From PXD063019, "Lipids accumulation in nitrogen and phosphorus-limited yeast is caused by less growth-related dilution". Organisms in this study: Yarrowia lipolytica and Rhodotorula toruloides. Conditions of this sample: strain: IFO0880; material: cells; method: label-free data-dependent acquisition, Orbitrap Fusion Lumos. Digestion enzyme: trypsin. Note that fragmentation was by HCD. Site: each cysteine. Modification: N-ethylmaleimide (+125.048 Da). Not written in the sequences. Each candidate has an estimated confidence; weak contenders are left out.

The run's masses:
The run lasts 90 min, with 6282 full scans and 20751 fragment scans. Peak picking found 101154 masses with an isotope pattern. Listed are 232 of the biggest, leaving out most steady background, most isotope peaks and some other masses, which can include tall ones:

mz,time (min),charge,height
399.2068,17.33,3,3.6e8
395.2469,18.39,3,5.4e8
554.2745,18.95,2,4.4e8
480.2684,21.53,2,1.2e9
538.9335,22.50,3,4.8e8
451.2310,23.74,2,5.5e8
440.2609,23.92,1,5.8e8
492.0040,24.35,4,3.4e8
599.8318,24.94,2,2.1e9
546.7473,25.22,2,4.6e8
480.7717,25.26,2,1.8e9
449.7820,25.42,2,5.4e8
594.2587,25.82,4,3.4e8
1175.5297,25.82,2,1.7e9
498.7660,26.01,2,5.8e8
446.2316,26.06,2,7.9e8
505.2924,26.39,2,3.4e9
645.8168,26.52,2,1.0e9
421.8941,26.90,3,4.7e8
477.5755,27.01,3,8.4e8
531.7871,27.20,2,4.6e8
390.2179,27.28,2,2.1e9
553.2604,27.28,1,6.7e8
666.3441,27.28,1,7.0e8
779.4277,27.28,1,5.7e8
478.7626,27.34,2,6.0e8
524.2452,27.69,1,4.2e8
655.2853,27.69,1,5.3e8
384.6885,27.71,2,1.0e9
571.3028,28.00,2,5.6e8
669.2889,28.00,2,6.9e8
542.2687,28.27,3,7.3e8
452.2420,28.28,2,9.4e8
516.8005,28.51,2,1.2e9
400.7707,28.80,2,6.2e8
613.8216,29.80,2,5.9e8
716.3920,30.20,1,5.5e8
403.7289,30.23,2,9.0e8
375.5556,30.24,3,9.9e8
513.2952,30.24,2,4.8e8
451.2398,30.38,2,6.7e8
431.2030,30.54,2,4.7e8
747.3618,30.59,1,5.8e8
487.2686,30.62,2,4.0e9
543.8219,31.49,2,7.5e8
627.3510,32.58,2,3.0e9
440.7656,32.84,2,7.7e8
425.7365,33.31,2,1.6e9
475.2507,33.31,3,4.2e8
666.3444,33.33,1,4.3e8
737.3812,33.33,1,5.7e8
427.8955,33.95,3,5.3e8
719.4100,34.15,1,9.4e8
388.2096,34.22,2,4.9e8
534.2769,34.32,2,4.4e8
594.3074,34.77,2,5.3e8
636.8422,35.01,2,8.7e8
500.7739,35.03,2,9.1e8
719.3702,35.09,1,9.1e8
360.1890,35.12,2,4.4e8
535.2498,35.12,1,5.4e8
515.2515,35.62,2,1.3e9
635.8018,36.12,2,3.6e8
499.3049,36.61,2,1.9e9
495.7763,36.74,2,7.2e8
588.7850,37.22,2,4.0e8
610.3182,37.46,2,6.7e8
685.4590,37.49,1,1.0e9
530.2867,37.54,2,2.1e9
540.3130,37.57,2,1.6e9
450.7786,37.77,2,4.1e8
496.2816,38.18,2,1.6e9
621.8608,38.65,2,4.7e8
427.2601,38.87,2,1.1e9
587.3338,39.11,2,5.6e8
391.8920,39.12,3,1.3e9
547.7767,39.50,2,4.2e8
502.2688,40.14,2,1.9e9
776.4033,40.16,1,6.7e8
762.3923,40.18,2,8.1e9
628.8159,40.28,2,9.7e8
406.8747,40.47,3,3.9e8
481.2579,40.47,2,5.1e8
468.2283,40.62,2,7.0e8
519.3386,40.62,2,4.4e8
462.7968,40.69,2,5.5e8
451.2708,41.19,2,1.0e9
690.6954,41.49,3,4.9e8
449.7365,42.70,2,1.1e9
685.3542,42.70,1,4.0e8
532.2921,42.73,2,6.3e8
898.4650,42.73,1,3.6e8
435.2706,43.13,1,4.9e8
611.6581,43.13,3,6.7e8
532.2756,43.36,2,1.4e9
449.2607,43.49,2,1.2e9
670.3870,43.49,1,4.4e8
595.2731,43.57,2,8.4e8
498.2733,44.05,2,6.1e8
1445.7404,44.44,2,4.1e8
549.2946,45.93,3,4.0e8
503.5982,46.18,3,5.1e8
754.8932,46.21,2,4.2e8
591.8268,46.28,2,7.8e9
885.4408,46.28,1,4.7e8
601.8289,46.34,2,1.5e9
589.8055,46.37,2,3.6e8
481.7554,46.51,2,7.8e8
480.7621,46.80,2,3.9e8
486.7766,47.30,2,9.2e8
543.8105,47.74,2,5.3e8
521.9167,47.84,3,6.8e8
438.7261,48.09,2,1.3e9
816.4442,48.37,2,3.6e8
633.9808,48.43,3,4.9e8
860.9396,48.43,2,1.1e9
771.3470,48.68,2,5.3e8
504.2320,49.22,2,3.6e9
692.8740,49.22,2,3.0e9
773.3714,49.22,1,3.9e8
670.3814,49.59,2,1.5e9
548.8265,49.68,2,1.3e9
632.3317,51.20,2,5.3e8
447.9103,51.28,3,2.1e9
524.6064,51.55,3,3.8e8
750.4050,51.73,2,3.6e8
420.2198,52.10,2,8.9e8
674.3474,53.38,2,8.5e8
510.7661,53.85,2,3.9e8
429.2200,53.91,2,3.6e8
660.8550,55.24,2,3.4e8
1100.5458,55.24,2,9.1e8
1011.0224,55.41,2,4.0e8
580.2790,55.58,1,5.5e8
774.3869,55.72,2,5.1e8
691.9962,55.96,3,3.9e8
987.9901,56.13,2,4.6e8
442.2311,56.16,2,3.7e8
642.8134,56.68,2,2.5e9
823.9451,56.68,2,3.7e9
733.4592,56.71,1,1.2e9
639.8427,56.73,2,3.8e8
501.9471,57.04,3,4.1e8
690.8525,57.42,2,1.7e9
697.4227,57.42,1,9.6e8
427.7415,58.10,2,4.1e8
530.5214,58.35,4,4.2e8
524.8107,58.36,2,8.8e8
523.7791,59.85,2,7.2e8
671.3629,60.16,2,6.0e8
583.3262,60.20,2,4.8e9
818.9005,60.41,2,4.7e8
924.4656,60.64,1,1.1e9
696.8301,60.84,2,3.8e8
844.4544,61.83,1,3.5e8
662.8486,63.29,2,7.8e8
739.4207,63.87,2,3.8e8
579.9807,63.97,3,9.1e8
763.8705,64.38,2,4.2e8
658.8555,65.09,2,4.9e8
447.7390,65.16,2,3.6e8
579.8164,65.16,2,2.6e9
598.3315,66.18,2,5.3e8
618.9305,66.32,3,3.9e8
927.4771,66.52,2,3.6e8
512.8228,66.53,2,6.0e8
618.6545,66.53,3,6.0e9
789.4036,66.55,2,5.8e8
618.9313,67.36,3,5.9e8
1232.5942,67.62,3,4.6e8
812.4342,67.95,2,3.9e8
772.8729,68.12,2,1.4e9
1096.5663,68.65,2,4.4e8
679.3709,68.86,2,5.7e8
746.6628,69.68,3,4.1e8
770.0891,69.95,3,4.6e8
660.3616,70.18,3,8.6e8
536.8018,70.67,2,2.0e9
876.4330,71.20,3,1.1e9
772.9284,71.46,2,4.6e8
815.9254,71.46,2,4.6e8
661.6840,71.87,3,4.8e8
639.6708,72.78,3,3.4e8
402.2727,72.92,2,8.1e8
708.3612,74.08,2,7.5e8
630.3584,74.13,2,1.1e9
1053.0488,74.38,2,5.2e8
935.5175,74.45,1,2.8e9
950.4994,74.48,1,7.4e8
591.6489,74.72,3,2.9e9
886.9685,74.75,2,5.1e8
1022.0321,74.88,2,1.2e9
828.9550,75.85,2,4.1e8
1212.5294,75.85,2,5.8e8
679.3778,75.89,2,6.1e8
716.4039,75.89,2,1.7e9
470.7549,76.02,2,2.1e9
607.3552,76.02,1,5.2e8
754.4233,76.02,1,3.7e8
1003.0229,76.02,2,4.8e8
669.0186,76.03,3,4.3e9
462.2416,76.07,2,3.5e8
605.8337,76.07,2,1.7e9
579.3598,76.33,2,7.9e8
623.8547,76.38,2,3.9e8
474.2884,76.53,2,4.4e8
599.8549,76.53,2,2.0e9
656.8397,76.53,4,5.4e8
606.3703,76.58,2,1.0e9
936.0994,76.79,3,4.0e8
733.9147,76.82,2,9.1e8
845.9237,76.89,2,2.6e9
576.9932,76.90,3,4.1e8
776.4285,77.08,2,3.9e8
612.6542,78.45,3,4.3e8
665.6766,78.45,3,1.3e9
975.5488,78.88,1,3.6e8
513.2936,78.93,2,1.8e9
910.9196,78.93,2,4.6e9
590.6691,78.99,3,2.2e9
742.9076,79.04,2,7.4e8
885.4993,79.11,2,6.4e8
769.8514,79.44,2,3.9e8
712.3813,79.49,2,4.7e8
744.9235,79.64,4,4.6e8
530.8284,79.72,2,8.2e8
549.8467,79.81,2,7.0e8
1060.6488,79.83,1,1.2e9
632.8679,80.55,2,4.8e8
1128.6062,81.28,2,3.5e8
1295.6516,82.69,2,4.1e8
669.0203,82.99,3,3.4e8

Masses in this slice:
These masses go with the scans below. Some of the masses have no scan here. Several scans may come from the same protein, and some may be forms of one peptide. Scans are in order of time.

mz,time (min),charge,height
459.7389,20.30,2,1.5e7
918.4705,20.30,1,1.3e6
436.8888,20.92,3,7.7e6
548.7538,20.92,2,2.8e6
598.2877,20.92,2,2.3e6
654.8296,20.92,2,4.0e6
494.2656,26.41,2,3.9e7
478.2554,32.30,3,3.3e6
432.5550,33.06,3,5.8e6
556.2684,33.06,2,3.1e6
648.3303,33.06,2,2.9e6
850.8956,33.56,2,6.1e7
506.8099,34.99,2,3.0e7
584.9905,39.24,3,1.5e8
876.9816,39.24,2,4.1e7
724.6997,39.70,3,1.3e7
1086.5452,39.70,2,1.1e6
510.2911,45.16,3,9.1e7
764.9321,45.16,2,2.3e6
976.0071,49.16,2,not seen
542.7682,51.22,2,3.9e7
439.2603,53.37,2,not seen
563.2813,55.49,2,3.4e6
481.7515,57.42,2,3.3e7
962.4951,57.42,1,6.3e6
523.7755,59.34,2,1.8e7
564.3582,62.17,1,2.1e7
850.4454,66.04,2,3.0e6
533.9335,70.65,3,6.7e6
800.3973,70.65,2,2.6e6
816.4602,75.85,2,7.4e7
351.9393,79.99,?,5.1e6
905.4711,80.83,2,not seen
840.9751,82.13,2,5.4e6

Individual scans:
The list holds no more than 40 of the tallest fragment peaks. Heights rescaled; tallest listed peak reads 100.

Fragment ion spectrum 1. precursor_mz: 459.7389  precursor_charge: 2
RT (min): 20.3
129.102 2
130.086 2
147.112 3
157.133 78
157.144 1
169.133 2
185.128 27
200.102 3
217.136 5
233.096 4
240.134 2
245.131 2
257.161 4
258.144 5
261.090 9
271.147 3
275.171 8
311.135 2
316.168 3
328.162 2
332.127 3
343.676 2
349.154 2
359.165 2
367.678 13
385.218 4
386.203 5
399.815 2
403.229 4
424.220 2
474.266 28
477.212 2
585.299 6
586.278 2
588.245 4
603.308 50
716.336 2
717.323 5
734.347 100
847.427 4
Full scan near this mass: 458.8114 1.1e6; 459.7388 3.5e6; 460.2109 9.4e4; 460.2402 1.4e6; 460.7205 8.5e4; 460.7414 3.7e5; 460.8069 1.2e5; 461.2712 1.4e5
Proposed sequence: ALMEAQQK - 0.99
Peak labels:
y1-H2O: 129.10
y1-NH3: 130.09
y1: 147.11
a2: 157.13
b2: 185.13
AQ internal: 200.10
LM-CO internal: 217.14
ME-CO internal: 233.10
LM internal: 245.13
y2-H2O: 257.16
y2-NH3: 258.14
ME internal: 261.09
y2: 275.17
b3: 316.17
AQQ internal: 328.16
MEA internal: 332.13
y6-NH3^2: 359.17
y6^2: 367.68
y3-H2O: 385.22
y3-NH3: 386.20
y3: 403.23
y7^2: 424.22
y4: 474.27
y5-H2O: 585.30
y5-NH3: 586.28
y5: 603.31
y6-H2O: 716.34
y6-NH3: 717.32
y6: 734.35
y7: 847.43

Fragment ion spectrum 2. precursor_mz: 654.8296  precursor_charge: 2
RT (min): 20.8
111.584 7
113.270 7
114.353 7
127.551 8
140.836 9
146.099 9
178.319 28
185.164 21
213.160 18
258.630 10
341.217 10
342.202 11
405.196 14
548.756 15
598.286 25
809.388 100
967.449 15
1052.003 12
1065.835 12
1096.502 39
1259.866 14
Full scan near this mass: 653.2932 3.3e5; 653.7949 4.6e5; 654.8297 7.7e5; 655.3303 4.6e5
Proposed sequence: IVESAPHGDVER - 0.90
Peak labels:
a2: 185.16
b2: 213.16
b3: 342.20
y7^2: 405.20
y10^2: 548.76
y11^2: 598.29
y7: 809.39
y9: 967.45
y10: 1096.50

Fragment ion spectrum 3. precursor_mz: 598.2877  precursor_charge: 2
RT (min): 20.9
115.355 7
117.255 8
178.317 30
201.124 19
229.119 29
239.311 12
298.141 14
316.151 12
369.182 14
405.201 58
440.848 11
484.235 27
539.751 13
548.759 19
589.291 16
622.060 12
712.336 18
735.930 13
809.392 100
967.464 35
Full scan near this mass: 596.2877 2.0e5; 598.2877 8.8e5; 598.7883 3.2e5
Relative to scan 2, this peptide measures about 113.08 Da lighter. The two peak together, so the shorter may have broken off the longer in the ion source. The peaks in common include that scan's y7, y7^2, y9 and y10^2. Moved by the same mass: scan 2's b3 to 229.12 (b2 here).
Proposed sequence: VESAPHGDVER - 0.99
Peak labels:
a2: 201.12
b2: 229.12
b3-H2O: 298.14
b3: 316.15
b4-H2O: 369.18
y7^2: 405.20
b5: 484.24
y10-H2O^2: 539.75
y10^2: 548.76
p-H2O^2: 589.29
y6: 712.34
y7: 809.39
y9: 967.46

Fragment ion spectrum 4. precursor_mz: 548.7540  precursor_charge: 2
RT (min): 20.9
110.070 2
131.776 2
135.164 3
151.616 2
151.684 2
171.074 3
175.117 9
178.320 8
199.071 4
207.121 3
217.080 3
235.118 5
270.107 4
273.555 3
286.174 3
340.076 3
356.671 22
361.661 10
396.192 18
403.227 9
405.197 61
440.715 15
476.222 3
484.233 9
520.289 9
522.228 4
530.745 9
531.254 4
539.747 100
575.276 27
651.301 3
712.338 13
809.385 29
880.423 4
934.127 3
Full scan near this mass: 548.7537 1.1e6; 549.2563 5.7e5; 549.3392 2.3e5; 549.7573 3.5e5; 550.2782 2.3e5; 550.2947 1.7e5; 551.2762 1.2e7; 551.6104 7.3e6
Against scan 3, the neutral mass is about 99.07 Da lighter. The two peak together, so the shorter may have broken off the longer in the ion source. Shared peaks include that scan's y6, y7 and y7^2. Shifted by that mass: that scan's b3 to 217.08 (b2 here).
Proposed sequence: ESAPHGDVER - 0.99
Peak labels:
imm H: 110.07
y1: 175.12
b2-H2O: 199.07
PH-CO internal: 207.12
b2: 217.08
PH internal: 235.12
b3-H2O: 270.11
y6^2: 356.67
y7-H2O^2: 396.19
y3: 403.23
y7^2: 405.20
y8^2: 440.72
y9^2: 484.23
b5: 522.23
p-H2O^2: 539.75
y5: 575.28
y6: 712.34
y7: 809.39
y8: 880.42

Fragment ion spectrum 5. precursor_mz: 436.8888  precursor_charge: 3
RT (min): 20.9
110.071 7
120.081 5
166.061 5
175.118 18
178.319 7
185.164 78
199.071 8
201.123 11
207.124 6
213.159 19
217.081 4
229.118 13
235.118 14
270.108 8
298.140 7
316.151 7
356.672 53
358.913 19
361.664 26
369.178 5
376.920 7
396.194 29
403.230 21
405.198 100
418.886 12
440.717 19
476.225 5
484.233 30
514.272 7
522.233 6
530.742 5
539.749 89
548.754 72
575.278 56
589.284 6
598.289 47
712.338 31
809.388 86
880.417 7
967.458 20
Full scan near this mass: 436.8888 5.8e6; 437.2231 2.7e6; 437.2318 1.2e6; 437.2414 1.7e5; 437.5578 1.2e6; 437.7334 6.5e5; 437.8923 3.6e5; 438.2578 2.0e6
Same neutral mass as scan 2, in a different charge state and at about the same time. Shared peaks include scan 2's b2, y7, y7^2, y9, y10^2 and y11^2.
Proposed sequence: IVESAPHGDVER - 0.99
Peak labels:
imm H: 110.07
y1: 175.12
a2: 185.16
ES-H2O internal: 199.07
VE-CO internal: 201.12
PH-CO internal: 207.12
b2: 213.16
ES internal: 217.08
VE internal: 229.12
PH internal: 235.12
VES-H2O internal: 298.14
VES internal: 316.15
y6^2: 356.67
y7-H2O^2: 396.19
y3: 403.23
y7^2: 405.20
y8^2: 440.72
y9^2: 484.23
y10-H2O^2: 539.75
y10^2: 548.75
y5: 575.28
y11-H2O^2: 589.28
y11^2: 598.29
y6: 712.34
y7: 809.39
y9: 967.46

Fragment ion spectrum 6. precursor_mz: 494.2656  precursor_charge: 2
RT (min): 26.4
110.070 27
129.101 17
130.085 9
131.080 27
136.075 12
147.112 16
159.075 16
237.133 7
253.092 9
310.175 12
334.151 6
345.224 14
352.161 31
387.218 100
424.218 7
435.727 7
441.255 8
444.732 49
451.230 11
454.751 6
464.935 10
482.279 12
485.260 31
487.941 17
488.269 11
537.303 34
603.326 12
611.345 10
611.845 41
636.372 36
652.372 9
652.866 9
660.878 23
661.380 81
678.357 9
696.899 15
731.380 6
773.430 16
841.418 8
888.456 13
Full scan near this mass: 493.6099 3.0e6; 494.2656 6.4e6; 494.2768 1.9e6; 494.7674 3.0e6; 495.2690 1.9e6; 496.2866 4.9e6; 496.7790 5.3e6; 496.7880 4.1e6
Proposed sequence: VDHVLNYK - 0.99
Peak labels:
imm H: 110.07
y1-H2O: 129.10
y1-NH3: 130.09
imm Y: 136.08
y1: 147.11
HV internal: 237.13
DH internal: 253.09
y2: 310.18
b3-H2O: 334.15
b3: 352.16
y6^2: 387.22
y3: 424.22
y7-H2O^2: 435.73
y7^2: 444.73
b4: 451.23
p-H2O^2: 485.26
y4: 537.30
y5: 636.37
b6: 678.36
y6: 773.43
b7: 841.42
y7: 888.46

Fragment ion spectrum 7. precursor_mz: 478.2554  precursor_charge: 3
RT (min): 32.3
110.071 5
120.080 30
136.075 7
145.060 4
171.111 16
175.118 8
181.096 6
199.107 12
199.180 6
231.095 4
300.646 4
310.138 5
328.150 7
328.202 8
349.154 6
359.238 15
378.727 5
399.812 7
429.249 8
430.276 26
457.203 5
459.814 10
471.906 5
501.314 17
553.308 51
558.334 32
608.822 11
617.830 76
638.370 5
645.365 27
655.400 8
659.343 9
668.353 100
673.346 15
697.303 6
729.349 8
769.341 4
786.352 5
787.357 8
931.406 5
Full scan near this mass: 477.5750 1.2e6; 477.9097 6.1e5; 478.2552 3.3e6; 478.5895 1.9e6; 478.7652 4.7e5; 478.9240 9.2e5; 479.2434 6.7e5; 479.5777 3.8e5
Proposed sequence: PTEFTTTPAGVRR - 0.99
Peak labels:
imm F: 120.08
a2: 171.11
y1: 175.12
b2-H2O: 181.10
b2: 199.11
TE internal: 231.10
b3-H2O: 310.14
b3: 328.15
y6^2: 328.20
y7^2: 378.73
y8^2: 429.25
b4-H2O: 457.20
y10^2: 553.31
y11-H2O^2: 608.82
y11^2: 617.83
y6-NH3: 638.37
y6: 655.40
y12-H2O^2: 659.34
y12^2: 668.35
Another precursor seems to contribute: FGSHQASASGAALRA (3+), giving y3 359.24, y4 430.28, y5 501.31, y6 558.33, y7 645.37, b8 786.35

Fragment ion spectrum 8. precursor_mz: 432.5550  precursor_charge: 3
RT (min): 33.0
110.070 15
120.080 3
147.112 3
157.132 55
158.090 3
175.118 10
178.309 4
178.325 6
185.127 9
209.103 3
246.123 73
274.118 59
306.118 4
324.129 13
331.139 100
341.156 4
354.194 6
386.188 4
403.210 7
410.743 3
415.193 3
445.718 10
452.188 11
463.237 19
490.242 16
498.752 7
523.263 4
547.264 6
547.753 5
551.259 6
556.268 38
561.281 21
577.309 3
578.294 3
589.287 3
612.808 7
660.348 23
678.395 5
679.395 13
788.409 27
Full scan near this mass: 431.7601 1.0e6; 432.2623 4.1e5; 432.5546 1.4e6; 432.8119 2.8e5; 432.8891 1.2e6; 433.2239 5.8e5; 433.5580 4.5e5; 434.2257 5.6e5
Proposed sequence: AIDAHQVASPMR - 0.99
Peak labels:
imm H: 110.07
a2: 157.13
y1-NH3: 158.09
y1: 175.12
b2: 185.13
AH internal: 209.10
DAH internal: 324.13
y3-NH3: 386.19
y3: 403.21
DAHQ internal: 452.19
y8^2: 463.24
y4: 490.24
y9^2: 498.75
y10-H2O^2: 547.26
y10-NH3^2: 547.75
y10^2: 556.27
y5: 561.28
y11^2: 612.81
y6: 660.35
y7: 788.41

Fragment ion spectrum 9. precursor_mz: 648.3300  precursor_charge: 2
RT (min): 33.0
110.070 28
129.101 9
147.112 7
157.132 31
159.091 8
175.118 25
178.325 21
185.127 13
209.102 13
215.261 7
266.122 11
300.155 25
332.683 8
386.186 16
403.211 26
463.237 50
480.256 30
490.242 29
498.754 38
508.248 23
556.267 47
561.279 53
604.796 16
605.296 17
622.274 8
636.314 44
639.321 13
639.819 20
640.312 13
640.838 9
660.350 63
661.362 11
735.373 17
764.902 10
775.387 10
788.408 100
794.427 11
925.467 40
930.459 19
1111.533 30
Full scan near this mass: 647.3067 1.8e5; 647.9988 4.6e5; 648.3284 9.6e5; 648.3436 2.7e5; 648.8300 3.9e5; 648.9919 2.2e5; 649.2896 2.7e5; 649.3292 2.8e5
Same neutral mass as scan 8, at another charge and at about the same time. The peaks in common include that scan's y3, y4, y5, y6, y7, y8^2, y9^2 and y10^2.
Proposed sequence: AIDAHQVASPMR - 0.99
Peak labels:
imm H: 110.07
a2: 157.13
y1: 175.12
b2: 185.13
AH internal: 209.10
HQ internal: 266.12
b3: 300.16
y3-NH3: 386.19
y3: 403.21
y8^2: 463.24
a5: 480.26
y4: 490.24
y9^2: 498.75
b5: 508.25
y10^2: 556.27
y5: 561.28
b6: 636.31
p-H2O^2: 639.32
p-NH3^2: 639.82
y6: 660.35
b7: 735.37
y7: 788.41
y8: 925.47
y10: 1111.53

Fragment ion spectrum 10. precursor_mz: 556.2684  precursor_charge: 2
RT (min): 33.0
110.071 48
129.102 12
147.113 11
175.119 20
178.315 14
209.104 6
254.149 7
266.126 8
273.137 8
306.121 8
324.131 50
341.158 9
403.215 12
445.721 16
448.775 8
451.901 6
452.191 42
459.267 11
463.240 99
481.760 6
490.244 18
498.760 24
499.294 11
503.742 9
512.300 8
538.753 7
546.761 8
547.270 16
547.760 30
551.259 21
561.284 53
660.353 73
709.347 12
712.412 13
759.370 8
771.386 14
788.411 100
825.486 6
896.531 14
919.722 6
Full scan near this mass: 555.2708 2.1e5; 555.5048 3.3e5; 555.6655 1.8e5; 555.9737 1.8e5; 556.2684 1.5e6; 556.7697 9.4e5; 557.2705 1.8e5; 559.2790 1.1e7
Against scan 8, this peptide measures about 184.12 Da lighter. The two peak together, so the shorter may have broken off the longer in the ion source. Shared peaks include scan 8's y1, y3, y4, y5, y6, y7, y8^2 and y9^2.
Proposed sequence: DAHQVASPMR - 0.99
Peak labels:
imm H: 110.07
y1: 175.12
AH internal: 209.10
HQ internal: 266.13
b3-H2O: 306.12
b3: 324.13
y3: 403.22
b4: 452.19
y8^2: 463.24
y4: 490.24
y9^2: 498.76
p-H2O^2: 547.27
p-NH3^2: 547.76
b5: 551.26
y5: 561.28
y6: 660.35
y7-NH3: 771.39
y7: 788.41

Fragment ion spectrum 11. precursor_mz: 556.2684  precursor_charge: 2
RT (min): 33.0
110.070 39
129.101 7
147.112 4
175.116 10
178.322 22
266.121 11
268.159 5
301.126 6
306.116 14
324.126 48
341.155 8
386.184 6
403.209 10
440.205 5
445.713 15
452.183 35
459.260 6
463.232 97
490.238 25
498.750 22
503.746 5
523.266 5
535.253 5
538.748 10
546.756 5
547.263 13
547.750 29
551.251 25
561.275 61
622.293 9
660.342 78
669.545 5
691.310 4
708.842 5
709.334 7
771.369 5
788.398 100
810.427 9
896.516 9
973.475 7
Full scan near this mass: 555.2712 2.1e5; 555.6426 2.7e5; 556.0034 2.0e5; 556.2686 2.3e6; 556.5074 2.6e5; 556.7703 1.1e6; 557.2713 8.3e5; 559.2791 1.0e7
The same precursor as scan 10 and at about the same time. Recurring here: that scan's y1, y3, y4, y5, y6, y7, y8^2 and y9^2.
Proposed sequence: DAHQVASPMR - 0.99
Peak labels:
imm H: 110.07
y1: 175.12
HQ internal: 266.12
b3-H2O: 306.12
b3: 324.13
y3-NH3: 386.18
y3: 403.21
b4: 452.18
y8^2: 463.23
y4: 490.24
y9^2: 498.75
p-H2O^2: 547.26
p-NH3^2: 547.75
b5: 551.25
y5: 561.28
b6: 622.29
y6: 660.34
b7-H2O: 691.31
y7-NH3: 771.37
y7: 788.40

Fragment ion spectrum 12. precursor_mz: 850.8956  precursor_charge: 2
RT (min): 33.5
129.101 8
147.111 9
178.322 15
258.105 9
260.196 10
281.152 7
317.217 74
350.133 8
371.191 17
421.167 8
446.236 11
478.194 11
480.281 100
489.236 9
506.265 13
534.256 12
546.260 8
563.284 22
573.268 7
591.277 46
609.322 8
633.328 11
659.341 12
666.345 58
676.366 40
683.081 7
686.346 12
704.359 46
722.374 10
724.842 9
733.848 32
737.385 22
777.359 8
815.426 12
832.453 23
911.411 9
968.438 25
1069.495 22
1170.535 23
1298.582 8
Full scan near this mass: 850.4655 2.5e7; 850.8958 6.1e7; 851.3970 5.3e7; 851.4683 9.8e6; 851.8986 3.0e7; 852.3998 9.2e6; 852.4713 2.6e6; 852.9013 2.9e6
Proposed sequence: FSPAQTTGGYSSAPSSR - 0.99
Peak labels:
y4: 446.24
y15-H2O^2: 724.84
y15^2: 733.85
y16^2: 777.36
y9: 911.41
y10: 968.44
y11: 1069.50
y12: 1170.54
y13: 1298.58

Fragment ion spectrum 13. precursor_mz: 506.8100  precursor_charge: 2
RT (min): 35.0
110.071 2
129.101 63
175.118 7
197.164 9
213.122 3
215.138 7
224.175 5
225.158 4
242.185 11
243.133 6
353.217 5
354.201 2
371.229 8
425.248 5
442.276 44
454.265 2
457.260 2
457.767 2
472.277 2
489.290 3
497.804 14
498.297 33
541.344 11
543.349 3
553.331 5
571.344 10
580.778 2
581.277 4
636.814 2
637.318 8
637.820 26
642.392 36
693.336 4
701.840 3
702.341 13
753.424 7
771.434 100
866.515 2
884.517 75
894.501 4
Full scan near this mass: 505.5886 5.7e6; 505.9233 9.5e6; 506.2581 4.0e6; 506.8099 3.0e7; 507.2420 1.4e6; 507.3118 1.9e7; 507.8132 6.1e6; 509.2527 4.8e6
Proposed sequence: KLETVPLGR - 0.99
Peak labels:
y1: 175.12
LE-CO internal: 215.14
b2-H2O: 224.18
b2-NH3: 225.16
b2: 242.19
LE internal: 243.13
b3-H2O: 353.22
b3-NH3: 354.20
b3: 371.23
y4-NH3: 425.25
y4: 442.28
b4-H2O: 454.27
b4: 472.28
p-H2O^2: 497.80
p-NH3^2: 498.30
y5: 541.34
a5: 543.35
b5-H2O: 553.33
b5: 571.34
y6: 642.39
y7-H2O: 753.42
y7: 771.43
y8-H2O: 866.52
y8: 884.52

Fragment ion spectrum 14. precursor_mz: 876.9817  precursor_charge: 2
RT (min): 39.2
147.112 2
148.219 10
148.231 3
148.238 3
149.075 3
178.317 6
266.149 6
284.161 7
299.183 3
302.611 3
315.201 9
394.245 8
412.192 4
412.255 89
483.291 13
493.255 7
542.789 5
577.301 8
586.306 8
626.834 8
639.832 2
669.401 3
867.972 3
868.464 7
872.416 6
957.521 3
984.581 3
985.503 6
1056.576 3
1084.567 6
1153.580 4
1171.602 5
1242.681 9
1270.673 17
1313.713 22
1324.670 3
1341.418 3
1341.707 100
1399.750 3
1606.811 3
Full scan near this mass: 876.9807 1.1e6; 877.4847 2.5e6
Proposed sequence: RAAPSSTSNIVSVAPPAK - 0.99
Peak labels:
y1: 147.11
APP internal: 266.15
b3: 299.18
y3: 315.20
y4-H2O: 394.25
y4: 412.26
y5: 483.29
b10^2: 493.26
b11^2: 542.79
b12-H2O^2: 577.30
b12^2: 586.31
b13-H2O^2: 626.83
p-H2O^2: 867.97
p-NH3^2: 868.46
b9: 872.42
b10: 985.50
a11: 1056.58
b11: 1084.57
b12-H2O: 1153.58
b12: 1171.60
a13: 1242.68
b13: 1270.67
a14: 1313.71
b14-NH3: 1324.67
b14: 1341.71

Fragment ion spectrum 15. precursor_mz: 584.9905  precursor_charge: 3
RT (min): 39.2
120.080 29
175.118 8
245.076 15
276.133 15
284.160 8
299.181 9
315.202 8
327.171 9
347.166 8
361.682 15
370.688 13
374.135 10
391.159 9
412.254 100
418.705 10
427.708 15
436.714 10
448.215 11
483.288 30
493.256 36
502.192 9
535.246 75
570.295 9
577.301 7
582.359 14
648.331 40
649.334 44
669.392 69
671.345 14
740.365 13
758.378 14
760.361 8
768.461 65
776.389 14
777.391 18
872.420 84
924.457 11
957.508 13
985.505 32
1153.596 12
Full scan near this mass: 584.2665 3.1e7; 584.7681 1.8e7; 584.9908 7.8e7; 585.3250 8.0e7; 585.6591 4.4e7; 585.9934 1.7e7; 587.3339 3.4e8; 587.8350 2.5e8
Same neutral mass as scan 14, in a different charge state and at about the same time. Recurring here: that scan's b3, b9, b10, b10^2, y3, y4 and y5.
Proposed sequence: RAAPSSTSNIVSVAPPAK - 0.99
Peak labels:
b3: 299.18
y3: 315.20
b7-H2O^2: 327.17
b8-H2O^2: 370.69
y4: 412.25
b9-H2O^2: 427.71
b9^2: 436.71
y5: 483.29
b10^2: 493.26
b6: 570.30
b12-H2O^2: 577.30
y6: 582.36
y7: 669.39
b7: 671.35
b8-H2O: 740.37
b8: 758.38
y8: 768.46
b9: 872.42
a10: 957.51
b10: 985.51
b12-H2O: 1153.60
Another precursor seems to contribute: EDFQISTGDR (2+), giving y1 175.12, b2 245.08, y3 347.17, y4 448.22, y5 535.25, y6 648.33, y7 776.39

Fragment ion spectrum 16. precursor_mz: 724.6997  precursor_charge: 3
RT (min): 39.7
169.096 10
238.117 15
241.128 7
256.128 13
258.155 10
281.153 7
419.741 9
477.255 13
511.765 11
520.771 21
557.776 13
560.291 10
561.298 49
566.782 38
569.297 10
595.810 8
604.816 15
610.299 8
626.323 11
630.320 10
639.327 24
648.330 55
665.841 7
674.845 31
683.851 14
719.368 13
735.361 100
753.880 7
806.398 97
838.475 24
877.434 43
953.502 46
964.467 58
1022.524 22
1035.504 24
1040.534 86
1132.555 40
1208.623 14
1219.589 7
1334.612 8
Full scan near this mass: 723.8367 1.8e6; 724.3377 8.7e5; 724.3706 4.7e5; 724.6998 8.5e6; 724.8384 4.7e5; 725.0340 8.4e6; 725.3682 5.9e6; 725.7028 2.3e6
Proposed sequence: TRPSPSVLDSPASAASSPTTSR - 0.99
Peak labels:
PA internal: 169.10
SPA-H2O internal: 238.12
b2-NH3: 241.13
SPA internal: 256.13
b2: 258.16
y5^2: 281.15
b8^2: 419.74
b9^2: 477.26
b10-H2O^2: 511.77
b10^2: 520.77
y12-H2O^2: 557.78
b11-H2O^2: 560.29
y5: 561.30
y12^2: 566.78
b11^2: 569.30
b12-H2O^2: 595.81
b12^2: 604.82
y13^2: 610.30
b6: 626.32
y6-H2O: 630.32
b13-H2O^2: 639.33
y6: 648.33
b14-H2O^2: 674.85
b14^2: 683.85
b15^2: 719.37
y7: 735.36
b16-H2O^2: 753.88
y8: 806.40
b8: 838.48
y9: 877.43
b9: 953.50
y10: 964.47
b10-H2O: 1022.52
y11: 1035.50
b10: 1040.53
y12: 1132.56
b12: 1208.62
y13: 1219.59
y14: 1334.61

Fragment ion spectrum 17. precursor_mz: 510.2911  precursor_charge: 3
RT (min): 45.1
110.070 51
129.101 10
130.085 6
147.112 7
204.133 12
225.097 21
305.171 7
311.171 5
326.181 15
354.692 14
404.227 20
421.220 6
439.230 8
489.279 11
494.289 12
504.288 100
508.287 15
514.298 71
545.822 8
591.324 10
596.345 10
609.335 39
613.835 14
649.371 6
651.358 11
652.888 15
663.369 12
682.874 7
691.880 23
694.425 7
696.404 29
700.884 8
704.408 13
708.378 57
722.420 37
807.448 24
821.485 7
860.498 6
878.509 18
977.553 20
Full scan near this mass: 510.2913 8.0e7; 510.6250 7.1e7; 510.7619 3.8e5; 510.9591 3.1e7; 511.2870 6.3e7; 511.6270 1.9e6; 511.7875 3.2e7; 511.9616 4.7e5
Proposed sequence: HSLTIGLVGHPNVGK - 0.99
Peak labels:
imm H: 110.07
y1-H2O: 129.10
y1-NH3: 130.09
y1: 147.11
y2: 204.13
b2: 225.10
b6^2: 305.17
PNV internal: 311.17
y6^2: 326.18
y7^2: 354.69
y8^2: 404.23
b4-H2O: 421.22
b4: 439.23
y10^2: 489.28
p-H2O^3: 504.29
b10^2: 508.29
y5: 514.30
y11^2: 545.82
b6-H2O: 591.32
y12^2: 596.35
b6: 609.34
b12^2: 613.84
y6: 651.36
y13^2: 652.89
b13^2: 663.37
b14-H2O^2: 682.87
b14^2: 691.88
a7: 694.43
y14^2: 696.40
b7-H2O: 704.41
y7: 708.38
b7: 722.42
y8: 807.45
b8: 821.49
b9-H2O: 860.50
b9: 878.51
y10: 977.55

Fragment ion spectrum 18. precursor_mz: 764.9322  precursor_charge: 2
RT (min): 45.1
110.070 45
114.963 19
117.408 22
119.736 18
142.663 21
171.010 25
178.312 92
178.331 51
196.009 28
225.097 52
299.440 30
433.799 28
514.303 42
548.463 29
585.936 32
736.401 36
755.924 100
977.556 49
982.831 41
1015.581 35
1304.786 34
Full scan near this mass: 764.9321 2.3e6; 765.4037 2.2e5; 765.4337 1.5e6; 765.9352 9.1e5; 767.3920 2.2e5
Same neutral mass as scan 17, in a different charge state and at about the same time. Recurring here: that scan's b2, y5 and y10.
Proposed sequence: HSLTIGLVGHPNVGK - 0.60
Peak labels:
imm H: 110.07
b2: 225.10
y5: 514.30
p-H2O^2: 755.92
y10: 977.56
b10: 1015.58
y13: 1304.79

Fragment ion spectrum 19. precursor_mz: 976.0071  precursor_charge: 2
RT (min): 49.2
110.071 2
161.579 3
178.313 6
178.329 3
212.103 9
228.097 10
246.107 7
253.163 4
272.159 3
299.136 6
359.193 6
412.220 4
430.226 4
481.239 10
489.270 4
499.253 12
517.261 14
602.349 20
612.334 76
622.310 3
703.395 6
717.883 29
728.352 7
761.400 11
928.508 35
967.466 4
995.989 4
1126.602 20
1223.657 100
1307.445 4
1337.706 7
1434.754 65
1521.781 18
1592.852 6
Proposed sequence: SSALASPNPPTPQTPSSALK - 0.99
Peak labels:
PN internal: 212.10
b3-H2O: 228.10
b3: 246.11
SAL internal: 272.16
SPN internal: 299.14
b4: 359.19
b5-H2O: 412.22
b5: 430.23
b6-H2O: 499.25
b6: 517.26
y6: 602.35
y12^2: 612.33
y7: 703.40
y14^2: 717.88
b8: 728.35
y15^2: 761.40
y9: 928.51
y11: 1126.60
y12: 1223.66
y13: 1337.71
y14: 1434.75
y15: 1521.78

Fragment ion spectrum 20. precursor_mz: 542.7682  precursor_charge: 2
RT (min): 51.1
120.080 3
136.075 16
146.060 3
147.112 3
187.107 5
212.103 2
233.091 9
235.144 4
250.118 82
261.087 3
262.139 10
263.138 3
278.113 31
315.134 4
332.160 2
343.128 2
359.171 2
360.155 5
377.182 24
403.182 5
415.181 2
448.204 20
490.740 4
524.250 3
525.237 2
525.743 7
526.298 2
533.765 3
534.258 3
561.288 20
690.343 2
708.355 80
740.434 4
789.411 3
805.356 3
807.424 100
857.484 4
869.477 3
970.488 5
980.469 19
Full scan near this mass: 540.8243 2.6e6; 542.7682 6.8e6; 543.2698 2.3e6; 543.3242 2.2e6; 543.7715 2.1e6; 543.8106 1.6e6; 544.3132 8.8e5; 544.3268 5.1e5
Proposed sequence: NYVFLGEDK - 0.99
Peak labels:
imm F: 120.08
imm Y: 136.08
y1: 147.11
YV-CO internal: 235.14
a2: 250.12
b2-NH3: 261.09
y2: 262.14
YV internal: 263.14
b2: 278.11
b3-H2O: 359.17
b3-NH3: 360.16
b3: 377.18
LGED internal: 415.18
y4: 448.20
b4: 524.25
p-H2O^2: 533.77
p-NH3^2: 534.26
y5: 561.29
y6-H2O: 690.34
y6: 708.36
y7-H2O: 789.41
y7: 807.42
y8: 970.49

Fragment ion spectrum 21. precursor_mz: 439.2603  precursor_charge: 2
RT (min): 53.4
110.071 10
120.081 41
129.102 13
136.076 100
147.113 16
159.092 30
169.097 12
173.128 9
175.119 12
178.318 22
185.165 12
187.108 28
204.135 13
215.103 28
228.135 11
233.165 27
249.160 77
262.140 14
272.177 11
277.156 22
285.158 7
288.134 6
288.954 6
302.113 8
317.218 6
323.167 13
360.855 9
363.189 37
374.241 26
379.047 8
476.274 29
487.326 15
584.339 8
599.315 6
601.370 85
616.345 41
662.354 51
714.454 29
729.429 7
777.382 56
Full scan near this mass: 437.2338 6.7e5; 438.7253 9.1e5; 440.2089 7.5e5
Proposed sequence: YLNIGLGK - 0.99
Peak labels:
y1-H2O: 129.10
imm Y: 136.08
y1: 147.11
y2-NH3: 187.11
y2: 204.14
LN internal: 228.14
a2: 249.16
b2: 277.16
NIG internal: 285.16
y3: 317.22
y4: 374.24
y5: 487.33
y6-NH3: 584.34
y6: 601.37
y7: 714.45

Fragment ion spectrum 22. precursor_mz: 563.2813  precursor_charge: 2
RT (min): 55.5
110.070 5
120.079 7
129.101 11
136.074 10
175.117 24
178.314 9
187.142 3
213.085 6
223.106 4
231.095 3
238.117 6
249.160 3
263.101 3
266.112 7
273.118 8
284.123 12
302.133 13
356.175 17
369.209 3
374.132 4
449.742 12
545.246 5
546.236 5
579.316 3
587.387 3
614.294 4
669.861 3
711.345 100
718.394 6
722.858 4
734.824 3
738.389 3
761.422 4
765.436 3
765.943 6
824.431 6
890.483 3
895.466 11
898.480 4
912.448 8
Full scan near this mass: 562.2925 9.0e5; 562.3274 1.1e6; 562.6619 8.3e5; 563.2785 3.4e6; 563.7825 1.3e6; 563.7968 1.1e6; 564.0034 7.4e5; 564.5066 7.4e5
Proposed sequence: ETALPFYER - 0.99
Peak labels:
imm F: 120.08
imm Y: 136.07
y1: 175.12
b2-H2O: 213.09
b2: 231.10
b3-H2O: 284.12
b3: 302.13
y5^2: 356.18
y4: 614.29
y5: 711.35
y6: 824.43
y7: 895.47

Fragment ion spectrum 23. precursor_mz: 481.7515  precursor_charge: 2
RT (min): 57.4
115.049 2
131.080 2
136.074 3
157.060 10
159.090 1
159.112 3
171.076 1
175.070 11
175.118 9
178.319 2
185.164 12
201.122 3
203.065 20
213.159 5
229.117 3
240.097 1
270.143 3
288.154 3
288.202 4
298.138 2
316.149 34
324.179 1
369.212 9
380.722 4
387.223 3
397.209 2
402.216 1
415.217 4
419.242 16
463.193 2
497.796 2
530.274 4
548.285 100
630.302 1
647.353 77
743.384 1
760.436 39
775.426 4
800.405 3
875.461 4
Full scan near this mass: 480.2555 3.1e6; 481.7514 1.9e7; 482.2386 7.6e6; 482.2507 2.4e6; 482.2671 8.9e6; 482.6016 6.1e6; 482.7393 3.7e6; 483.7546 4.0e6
Proposed sequence: SDLVEMIR - 0.99
Peak labels:
a2: 175.07
y1: 175.12
LV-CO internal: 185.16
DL-CO internal: 201.12
b2: 203.07
LV internal: 213.16
DL internal: 229.12
a3: 288.15
y2: 288.20
b3-H2O: 298.14
b3: 316.15
y5^2: 324.18
y6^2: 380.72
a4: 387.22
b4-H2O: 397.21
y3-NH3: 402.22
b4: 415.22
y3: 419.24
y4-H2O: 530.27
y4: 548.29
y5: 647.35
y6: 760.44
y7: 875.46

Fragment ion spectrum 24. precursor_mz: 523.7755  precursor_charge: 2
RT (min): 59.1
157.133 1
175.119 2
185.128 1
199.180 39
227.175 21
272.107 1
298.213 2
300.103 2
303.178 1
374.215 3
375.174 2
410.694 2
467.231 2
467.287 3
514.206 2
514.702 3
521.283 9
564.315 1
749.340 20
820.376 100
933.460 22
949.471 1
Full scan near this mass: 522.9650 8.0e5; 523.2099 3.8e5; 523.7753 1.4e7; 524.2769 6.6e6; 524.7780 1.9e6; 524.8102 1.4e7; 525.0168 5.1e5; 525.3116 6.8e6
Proposed sequence: ILACFAQR - 0.99
Peak labels:
LA-CO internal: 157.13
y1: 175.12
LA internal: 185.13
a2: 199.18
b2: 227.18
AC-CO internal: 272.11
b3: 298.21
AC internal: 300.10
y2: 303.18
y3: 374.22
y5^2: 375.17
y6^2: 410.69
y7^2: 467.23
y4: 521.28
y5: 749.34
y6: 820.38
y7: 933.46

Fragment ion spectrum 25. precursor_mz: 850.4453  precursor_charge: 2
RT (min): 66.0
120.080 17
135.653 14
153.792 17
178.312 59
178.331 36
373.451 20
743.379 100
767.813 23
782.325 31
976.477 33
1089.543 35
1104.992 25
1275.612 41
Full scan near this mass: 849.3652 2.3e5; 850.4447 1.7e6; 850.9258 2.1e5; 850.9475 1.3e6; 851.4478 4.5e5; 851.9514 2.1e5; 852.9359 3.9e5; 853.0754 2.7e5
Proposed sequence: TLPIGELTNDEGSVVR - 0.90
Peak labels:
y14^2: 743.38
y9: 976.48
y10: 1089.54
y12: 1275.61

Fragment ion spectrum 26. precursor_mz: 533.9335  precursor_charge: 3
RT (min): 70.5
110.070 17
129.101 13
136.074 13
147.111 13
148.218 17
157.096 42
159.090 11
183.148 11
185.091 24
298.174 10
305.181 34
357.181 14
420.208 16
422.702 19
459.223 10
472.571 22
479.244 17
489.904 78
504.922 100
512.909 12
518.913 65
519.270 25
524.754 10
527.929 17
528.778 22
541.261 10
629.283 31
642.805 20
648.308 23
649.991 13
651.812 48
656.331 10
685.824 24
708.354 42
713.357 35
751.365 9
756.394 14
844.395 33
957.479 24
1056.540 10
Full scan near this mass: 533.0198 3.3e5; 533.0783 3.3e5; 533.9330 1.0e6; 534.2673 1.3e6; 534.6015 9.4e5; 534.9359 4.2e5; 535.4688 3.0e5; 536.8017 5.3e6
Proposed sequence: SP[Oxidation]ICVIMGHVDTGK isolated at M+2 - 0.90
Peak labels:
imm H: 110.07
y1-H2O: 129.10
y1: 147.11
y3: 305.18
y7^2: 357.18
y4: 420.21
y8^2: 422.70
y9^2: 479.24
y5: 519.27
y10^2: 528.78
y11^2: 642.81
y6: 656.33
y7: 713.36
y8: 844.40
y9: 957.48
y10: 1056.54

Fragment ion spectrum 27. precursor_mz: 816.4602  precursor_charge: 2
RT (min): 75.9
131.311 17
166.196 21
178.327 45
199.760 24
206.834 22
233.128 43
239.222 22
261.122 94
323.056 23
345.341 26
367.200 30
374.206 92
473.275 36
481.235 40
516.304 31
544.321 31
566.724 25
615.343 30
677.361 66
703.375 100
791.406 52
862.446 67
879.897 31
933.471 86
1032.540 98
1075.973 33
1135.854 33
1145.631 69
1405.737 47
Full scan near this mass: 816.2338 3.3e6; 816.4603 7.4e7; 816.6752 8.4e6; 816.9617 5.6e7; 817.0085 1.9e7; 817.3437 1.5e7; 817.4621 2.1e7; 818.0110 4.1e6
Proposed sequence: LLPYLVAANPVNYGK - 0.99
Peak labels:
PY-CO internal: 233.13
PY internal: 261.12
y3: 367.20
LPY internal: 374.21
PYLV internal: 473.28
y4: 481.24
y6: 677.36
y13^2: 703.38
y7: 791.41
y8: 862.45
y9: 933.47
y10: 1032.54
y11: 1145.63
y13: 1405.74

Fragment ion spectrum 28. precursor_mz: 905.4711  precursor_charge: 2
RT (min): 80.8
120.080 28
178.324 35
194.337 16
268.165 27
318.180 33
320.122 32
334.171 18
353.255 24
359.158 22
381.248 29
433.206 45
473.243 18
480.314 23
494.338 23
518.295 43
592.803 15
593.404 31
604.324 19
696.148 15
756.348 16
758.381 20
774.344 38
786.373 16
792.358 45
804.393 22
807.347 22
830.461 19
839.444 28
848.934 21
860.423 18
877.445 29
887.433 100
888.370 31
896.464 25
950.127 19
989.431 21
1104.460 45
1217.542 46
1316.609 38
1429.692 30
Proposed sequence: LPGLLVIDTPGHESFTN - 0.99
Peak labels:
imm F: 120.08
b3: 268.17
a4: 353.26
b4: 381.25
PGLLV internal: 480.31
b5: 494.34
b6: 593.40
b16^2: 839.44
y16^2: 848.93
p-H2O^2: 896.46
y9: 989.43
y10: 1104.46
y11: 1217.54
y12: 1316.61
y13: 1429.69

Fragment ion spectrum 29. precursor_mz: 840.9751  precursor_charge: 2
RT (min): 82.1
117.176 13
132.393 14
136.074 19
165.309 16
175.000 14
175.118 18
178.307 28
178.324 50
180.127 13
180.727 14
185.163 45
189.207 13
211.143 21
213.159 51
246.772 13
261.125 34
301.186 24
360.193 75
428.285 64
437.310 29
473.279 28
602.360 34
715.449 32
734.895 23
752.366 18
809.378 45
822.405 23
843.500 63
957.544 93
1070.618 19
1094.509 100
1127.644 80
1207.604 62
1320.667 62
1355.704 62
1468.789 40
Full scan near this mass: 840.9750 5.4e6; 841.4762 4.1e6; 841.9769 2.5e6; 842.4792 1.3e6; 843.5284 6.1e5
Proposed sequence: IVLCGLNGAIVTQVR - 0.99
Peak labels:
y1: 175.12
a2: 185.16
b2: 213.16
y5: 602.36
y6: 715.45
y13^2: 734.90
y8: 843.50
y9: 957.54
y10: 1070.62
y11: 1127.64
y12: 1355.70
y13: 1468.79

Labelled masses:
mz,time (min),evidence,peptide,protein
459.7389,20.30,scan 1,ALMEAQQK,Eukaryotic translation initiation factor 5B (A0A0K3CIQ8)
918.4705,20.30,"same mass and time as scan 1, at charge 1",ALMEAQQK,Eukaryotic translation initiation factor 5B (A0A0K3CIQ8)
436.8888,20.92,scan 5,IVESAPHGDVER,BY PROTMAP: gi|342319140|gb|EGU11091.1| putative Clathrin-coated vesicle protein [Rhodotorula glutinis ATCC 204091] (A0A0K3C9Z6)
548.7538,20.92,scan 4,ESAPHGDVER,BY PROTMAP: gi|342319140|gb|EGU11091.1| putative Clathrin-coated vesicle protein [Rhodotorula glutinis ATCC 204091] (A0A0K3C9Z6)
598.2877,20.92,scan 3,VESAPHGDVER,BY PROTMAP: gi|342319140|gb|EGU11091.1| putative Clathrin-coated vesicle protein [Rhodotorula glutinis ATCC 204091] (A0A0K3C9Z6)
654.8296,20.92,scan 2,IVESAPHGDVER,BY PROTMAP: gi|342319140|gb|EGU11091.1| putative Clathrin-coated vesicle protein [Rhodotorula glutinis ATCC 204091] (A0A0K3C9Z6)
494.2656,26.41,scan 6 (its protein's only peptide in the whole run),VDHVLNYK,RNA-binding protein Cwf29 (A0A2T0AD93) (rests on one peptide)
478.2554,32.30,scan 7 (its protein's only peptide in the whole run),PTEFTTTPAGVRR,Catabolic 3-dehydroquinase (A0A0K3CLA3) (rests on one peptide)
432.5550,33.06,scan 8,AIDAHQVASPMR,BY PROTMAP: gi|342319140|gb|EGU11091.1| putative Clathrin-coated vesicle protein [Rhodotorula glutinis ATCC 204091] (A0A0K3C9Z6)
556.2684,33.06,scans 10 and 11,DAHQVASPMR,BY PROTMAP: gi|342319140|gb|EGU11091.1| putative Clathrin-coated vesicle protein [Rhodotorula glutinis ATCC 204091] (A0A0K3C9Z6)
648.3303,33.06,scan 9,AIDAHQVASPMR,BY PROTMAP: gi|342319140|gb|EGU11091.1| putative Clathrin-coated vesicle protein [Rhodotorula glutinis ATCC 204091] (A0A0K3C9Z6)
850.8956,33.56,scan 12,FSPAQTTGGYSSAPSSR,Uncharacterized protein (A0A0K3C9Z1)
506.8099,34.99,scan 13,KLETVPLGR,Uncharacterized protein (A0A0K3C9Z1)
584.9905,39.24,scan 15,RAAPSSTSNIVSVAPPAK,BY PROTMAP: gi|472586035|gb|EMS23577.1| nuclear GTP-binding protein [Rhodosporidium toruloides NP11] gi|647395562|emb|CDR37075.1| RHTO0S02e10440g1_1 [Rhodosporidium toruloides] (A0A0K3C720)
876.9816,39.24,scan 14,RAAPSSTSNIVSVAPPAK,BY PROTMAP: gi|472586035|gb|EMS23577.1| nuclear GTP-binding protein [Rhodosporidium toruloides NP11] gi|647395562|emb|CDR37075.1| RHTO0S02e10440g1_1 [Rhodosporidium toruloides] (A0A0K3C720)
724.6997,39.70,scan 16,TRPSPSVLDSPASAASSPTTSR,Uncharacterized protein (A0A0K3C9Z1)
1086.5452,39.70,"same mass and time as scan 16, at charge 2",TRPSPSVLDSPASAASSPTTSR,Uncharacterized protein (A0A0K3C9Z1)
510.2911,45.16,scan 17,HSLTIGLVGHPNVGK,BY PROTMAP: gi|472586035|gb|EMS23577.1| nuclear GTP-binding protein [Rhodosporidium toruloides NP11] gi|647395562|emb|CDR37075.1| RHTO0S02e10440g1_1 [Rhodosporidium toruloides] (A0A0K3C720)
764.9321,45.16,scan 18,HSLTIGLVGHPNVGK (uncertain),"BY PROTMAP: gi|472586035|gb|EMS23577.1| nuclear GTP-binding protein [Rhodosporidium toruloides NP11] gi|647395562|emb|CDR37075.1| RHTO0S02e10440g1_1 [Rhodosporidium toruloides] (A0A0K3C720), if the peptide is right"
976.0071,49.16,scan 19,SSALASPNPPTPQTPSSALK,Uncharacterized protein (A0A0K3C9Z1)
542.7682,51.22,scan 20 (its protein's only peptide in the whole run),NYVFLGEDK,THIF-type NAD/FAD binding fold domain-containing protein (A0A0K3CBB5) (rests on one peptide)
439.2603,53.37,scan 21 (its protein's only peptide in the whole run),YLNIGLGK,Uncharacterized protein (A0A0K3C6H0) (rests on one peptide)
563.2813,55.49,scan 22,ETALPFYER,BY PROTMAP: gi|342319140|gb|EGU11091.1| putative Clathrin-coated vesicle protein [Rhodotorula glutinis ATCC 204091] (A0A0K3C9Z6)
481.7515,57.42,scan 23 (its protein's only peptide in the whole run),SDLVEMIR,Uncharacterized protein (A0A0K3CT86) (rests on one peptide)
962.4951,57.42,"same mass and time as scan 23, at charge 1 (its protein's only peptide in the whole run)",SDLVEMIR,Uncharacterized protein (A0A0K3CT86) (rests on one peptide)
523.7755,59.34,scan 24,ILACFAQR,Eukaryotic translation initiation factor 5B (A0A0K3CIQ8)
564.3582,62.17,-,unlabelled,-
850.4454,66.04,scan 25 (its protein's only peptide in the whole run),TLPIGELTNDEGSVVR,RHTO0S06e01772g1_1 (A0A061B353) (rests on one peptide)
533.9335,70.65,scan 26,SP[Oxidation]ICVIMGHVDTGK isolated at M+2,Eukaryotic translation initiation factor 5B (A0A0K3CIQ8)
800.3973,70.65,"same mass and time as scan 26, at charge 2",SP[Oxidation]ICVIMGHVDTGK isolated at M+2,Eukaryotic translation initiation factor 5B (A0A0K3CIQ8)
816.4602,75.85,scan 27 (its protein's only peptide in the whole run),LLPYLVAANPVNYGK,18S rRNA aminocarboxypropyltransferase (A0A0K3CBP4) (rests on one peptide)
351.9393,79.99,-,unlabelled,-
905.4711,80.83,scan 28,LPGLLVIDTPGHESFTN,Eukaryotic translation initiation factor 5B (A0A0K3CIQ8)
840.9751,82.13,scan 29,IVLCGLNGAIVTQVR,Eukaryotic translation initiation factor 5B (A0A0K3CIQ8)

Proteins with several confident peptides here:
- Scans 1, 24, 26, 28 and 29: 5 peptides of Eukaryotic translation initiation factor 5B (FGENESH: predicted gene_5.522, A0A0K3CIQ8). These scans cover residues 344-351, 628-641, 692-708, 885-899 and 1095-1102 of its 1227 residues.
- Scans 2, 3, 4, 5, 8, 9, 10, 11 and 22: 6 peptides of BY PROTMAP: gi|342319140|gb|EGU11091.1| putative Clathrin-coated vesicle protein [Rhodotorula glutinis ATCC 204091] (FGENESH: predicted gene_3.5, A0A0K3C9Z6). These scans cover residues 775-786, 1815-1826 and 2435-2443 of its 2945 residues.
- Scans 12, 13, 16 and 19: 4 peptides of Uncharacterized protein (FGENESH: predicted gene_2.365, A0A0K3C9Z1). These scans cover residues 80-96, 207-215, 324-345 and 359-378 of its 444 residues.
- Scans 14, 15 and 17: 2 peptides of BY PROTMAP: gi|472586035|gb|EMS23577.1| nuclear GTP-binding protein [Rhodosporidium toruloides NP11] gi|647395562|emb|CDR37075.1| RHTO0S02e10440g1_1 [Rhodosporidium toruloides] (FGENESH: predicted gene_1.121, A0A0K3C720). These scans cover residues 271-285 and 570-587 of its 727 residues. Scan 18 may belong here too.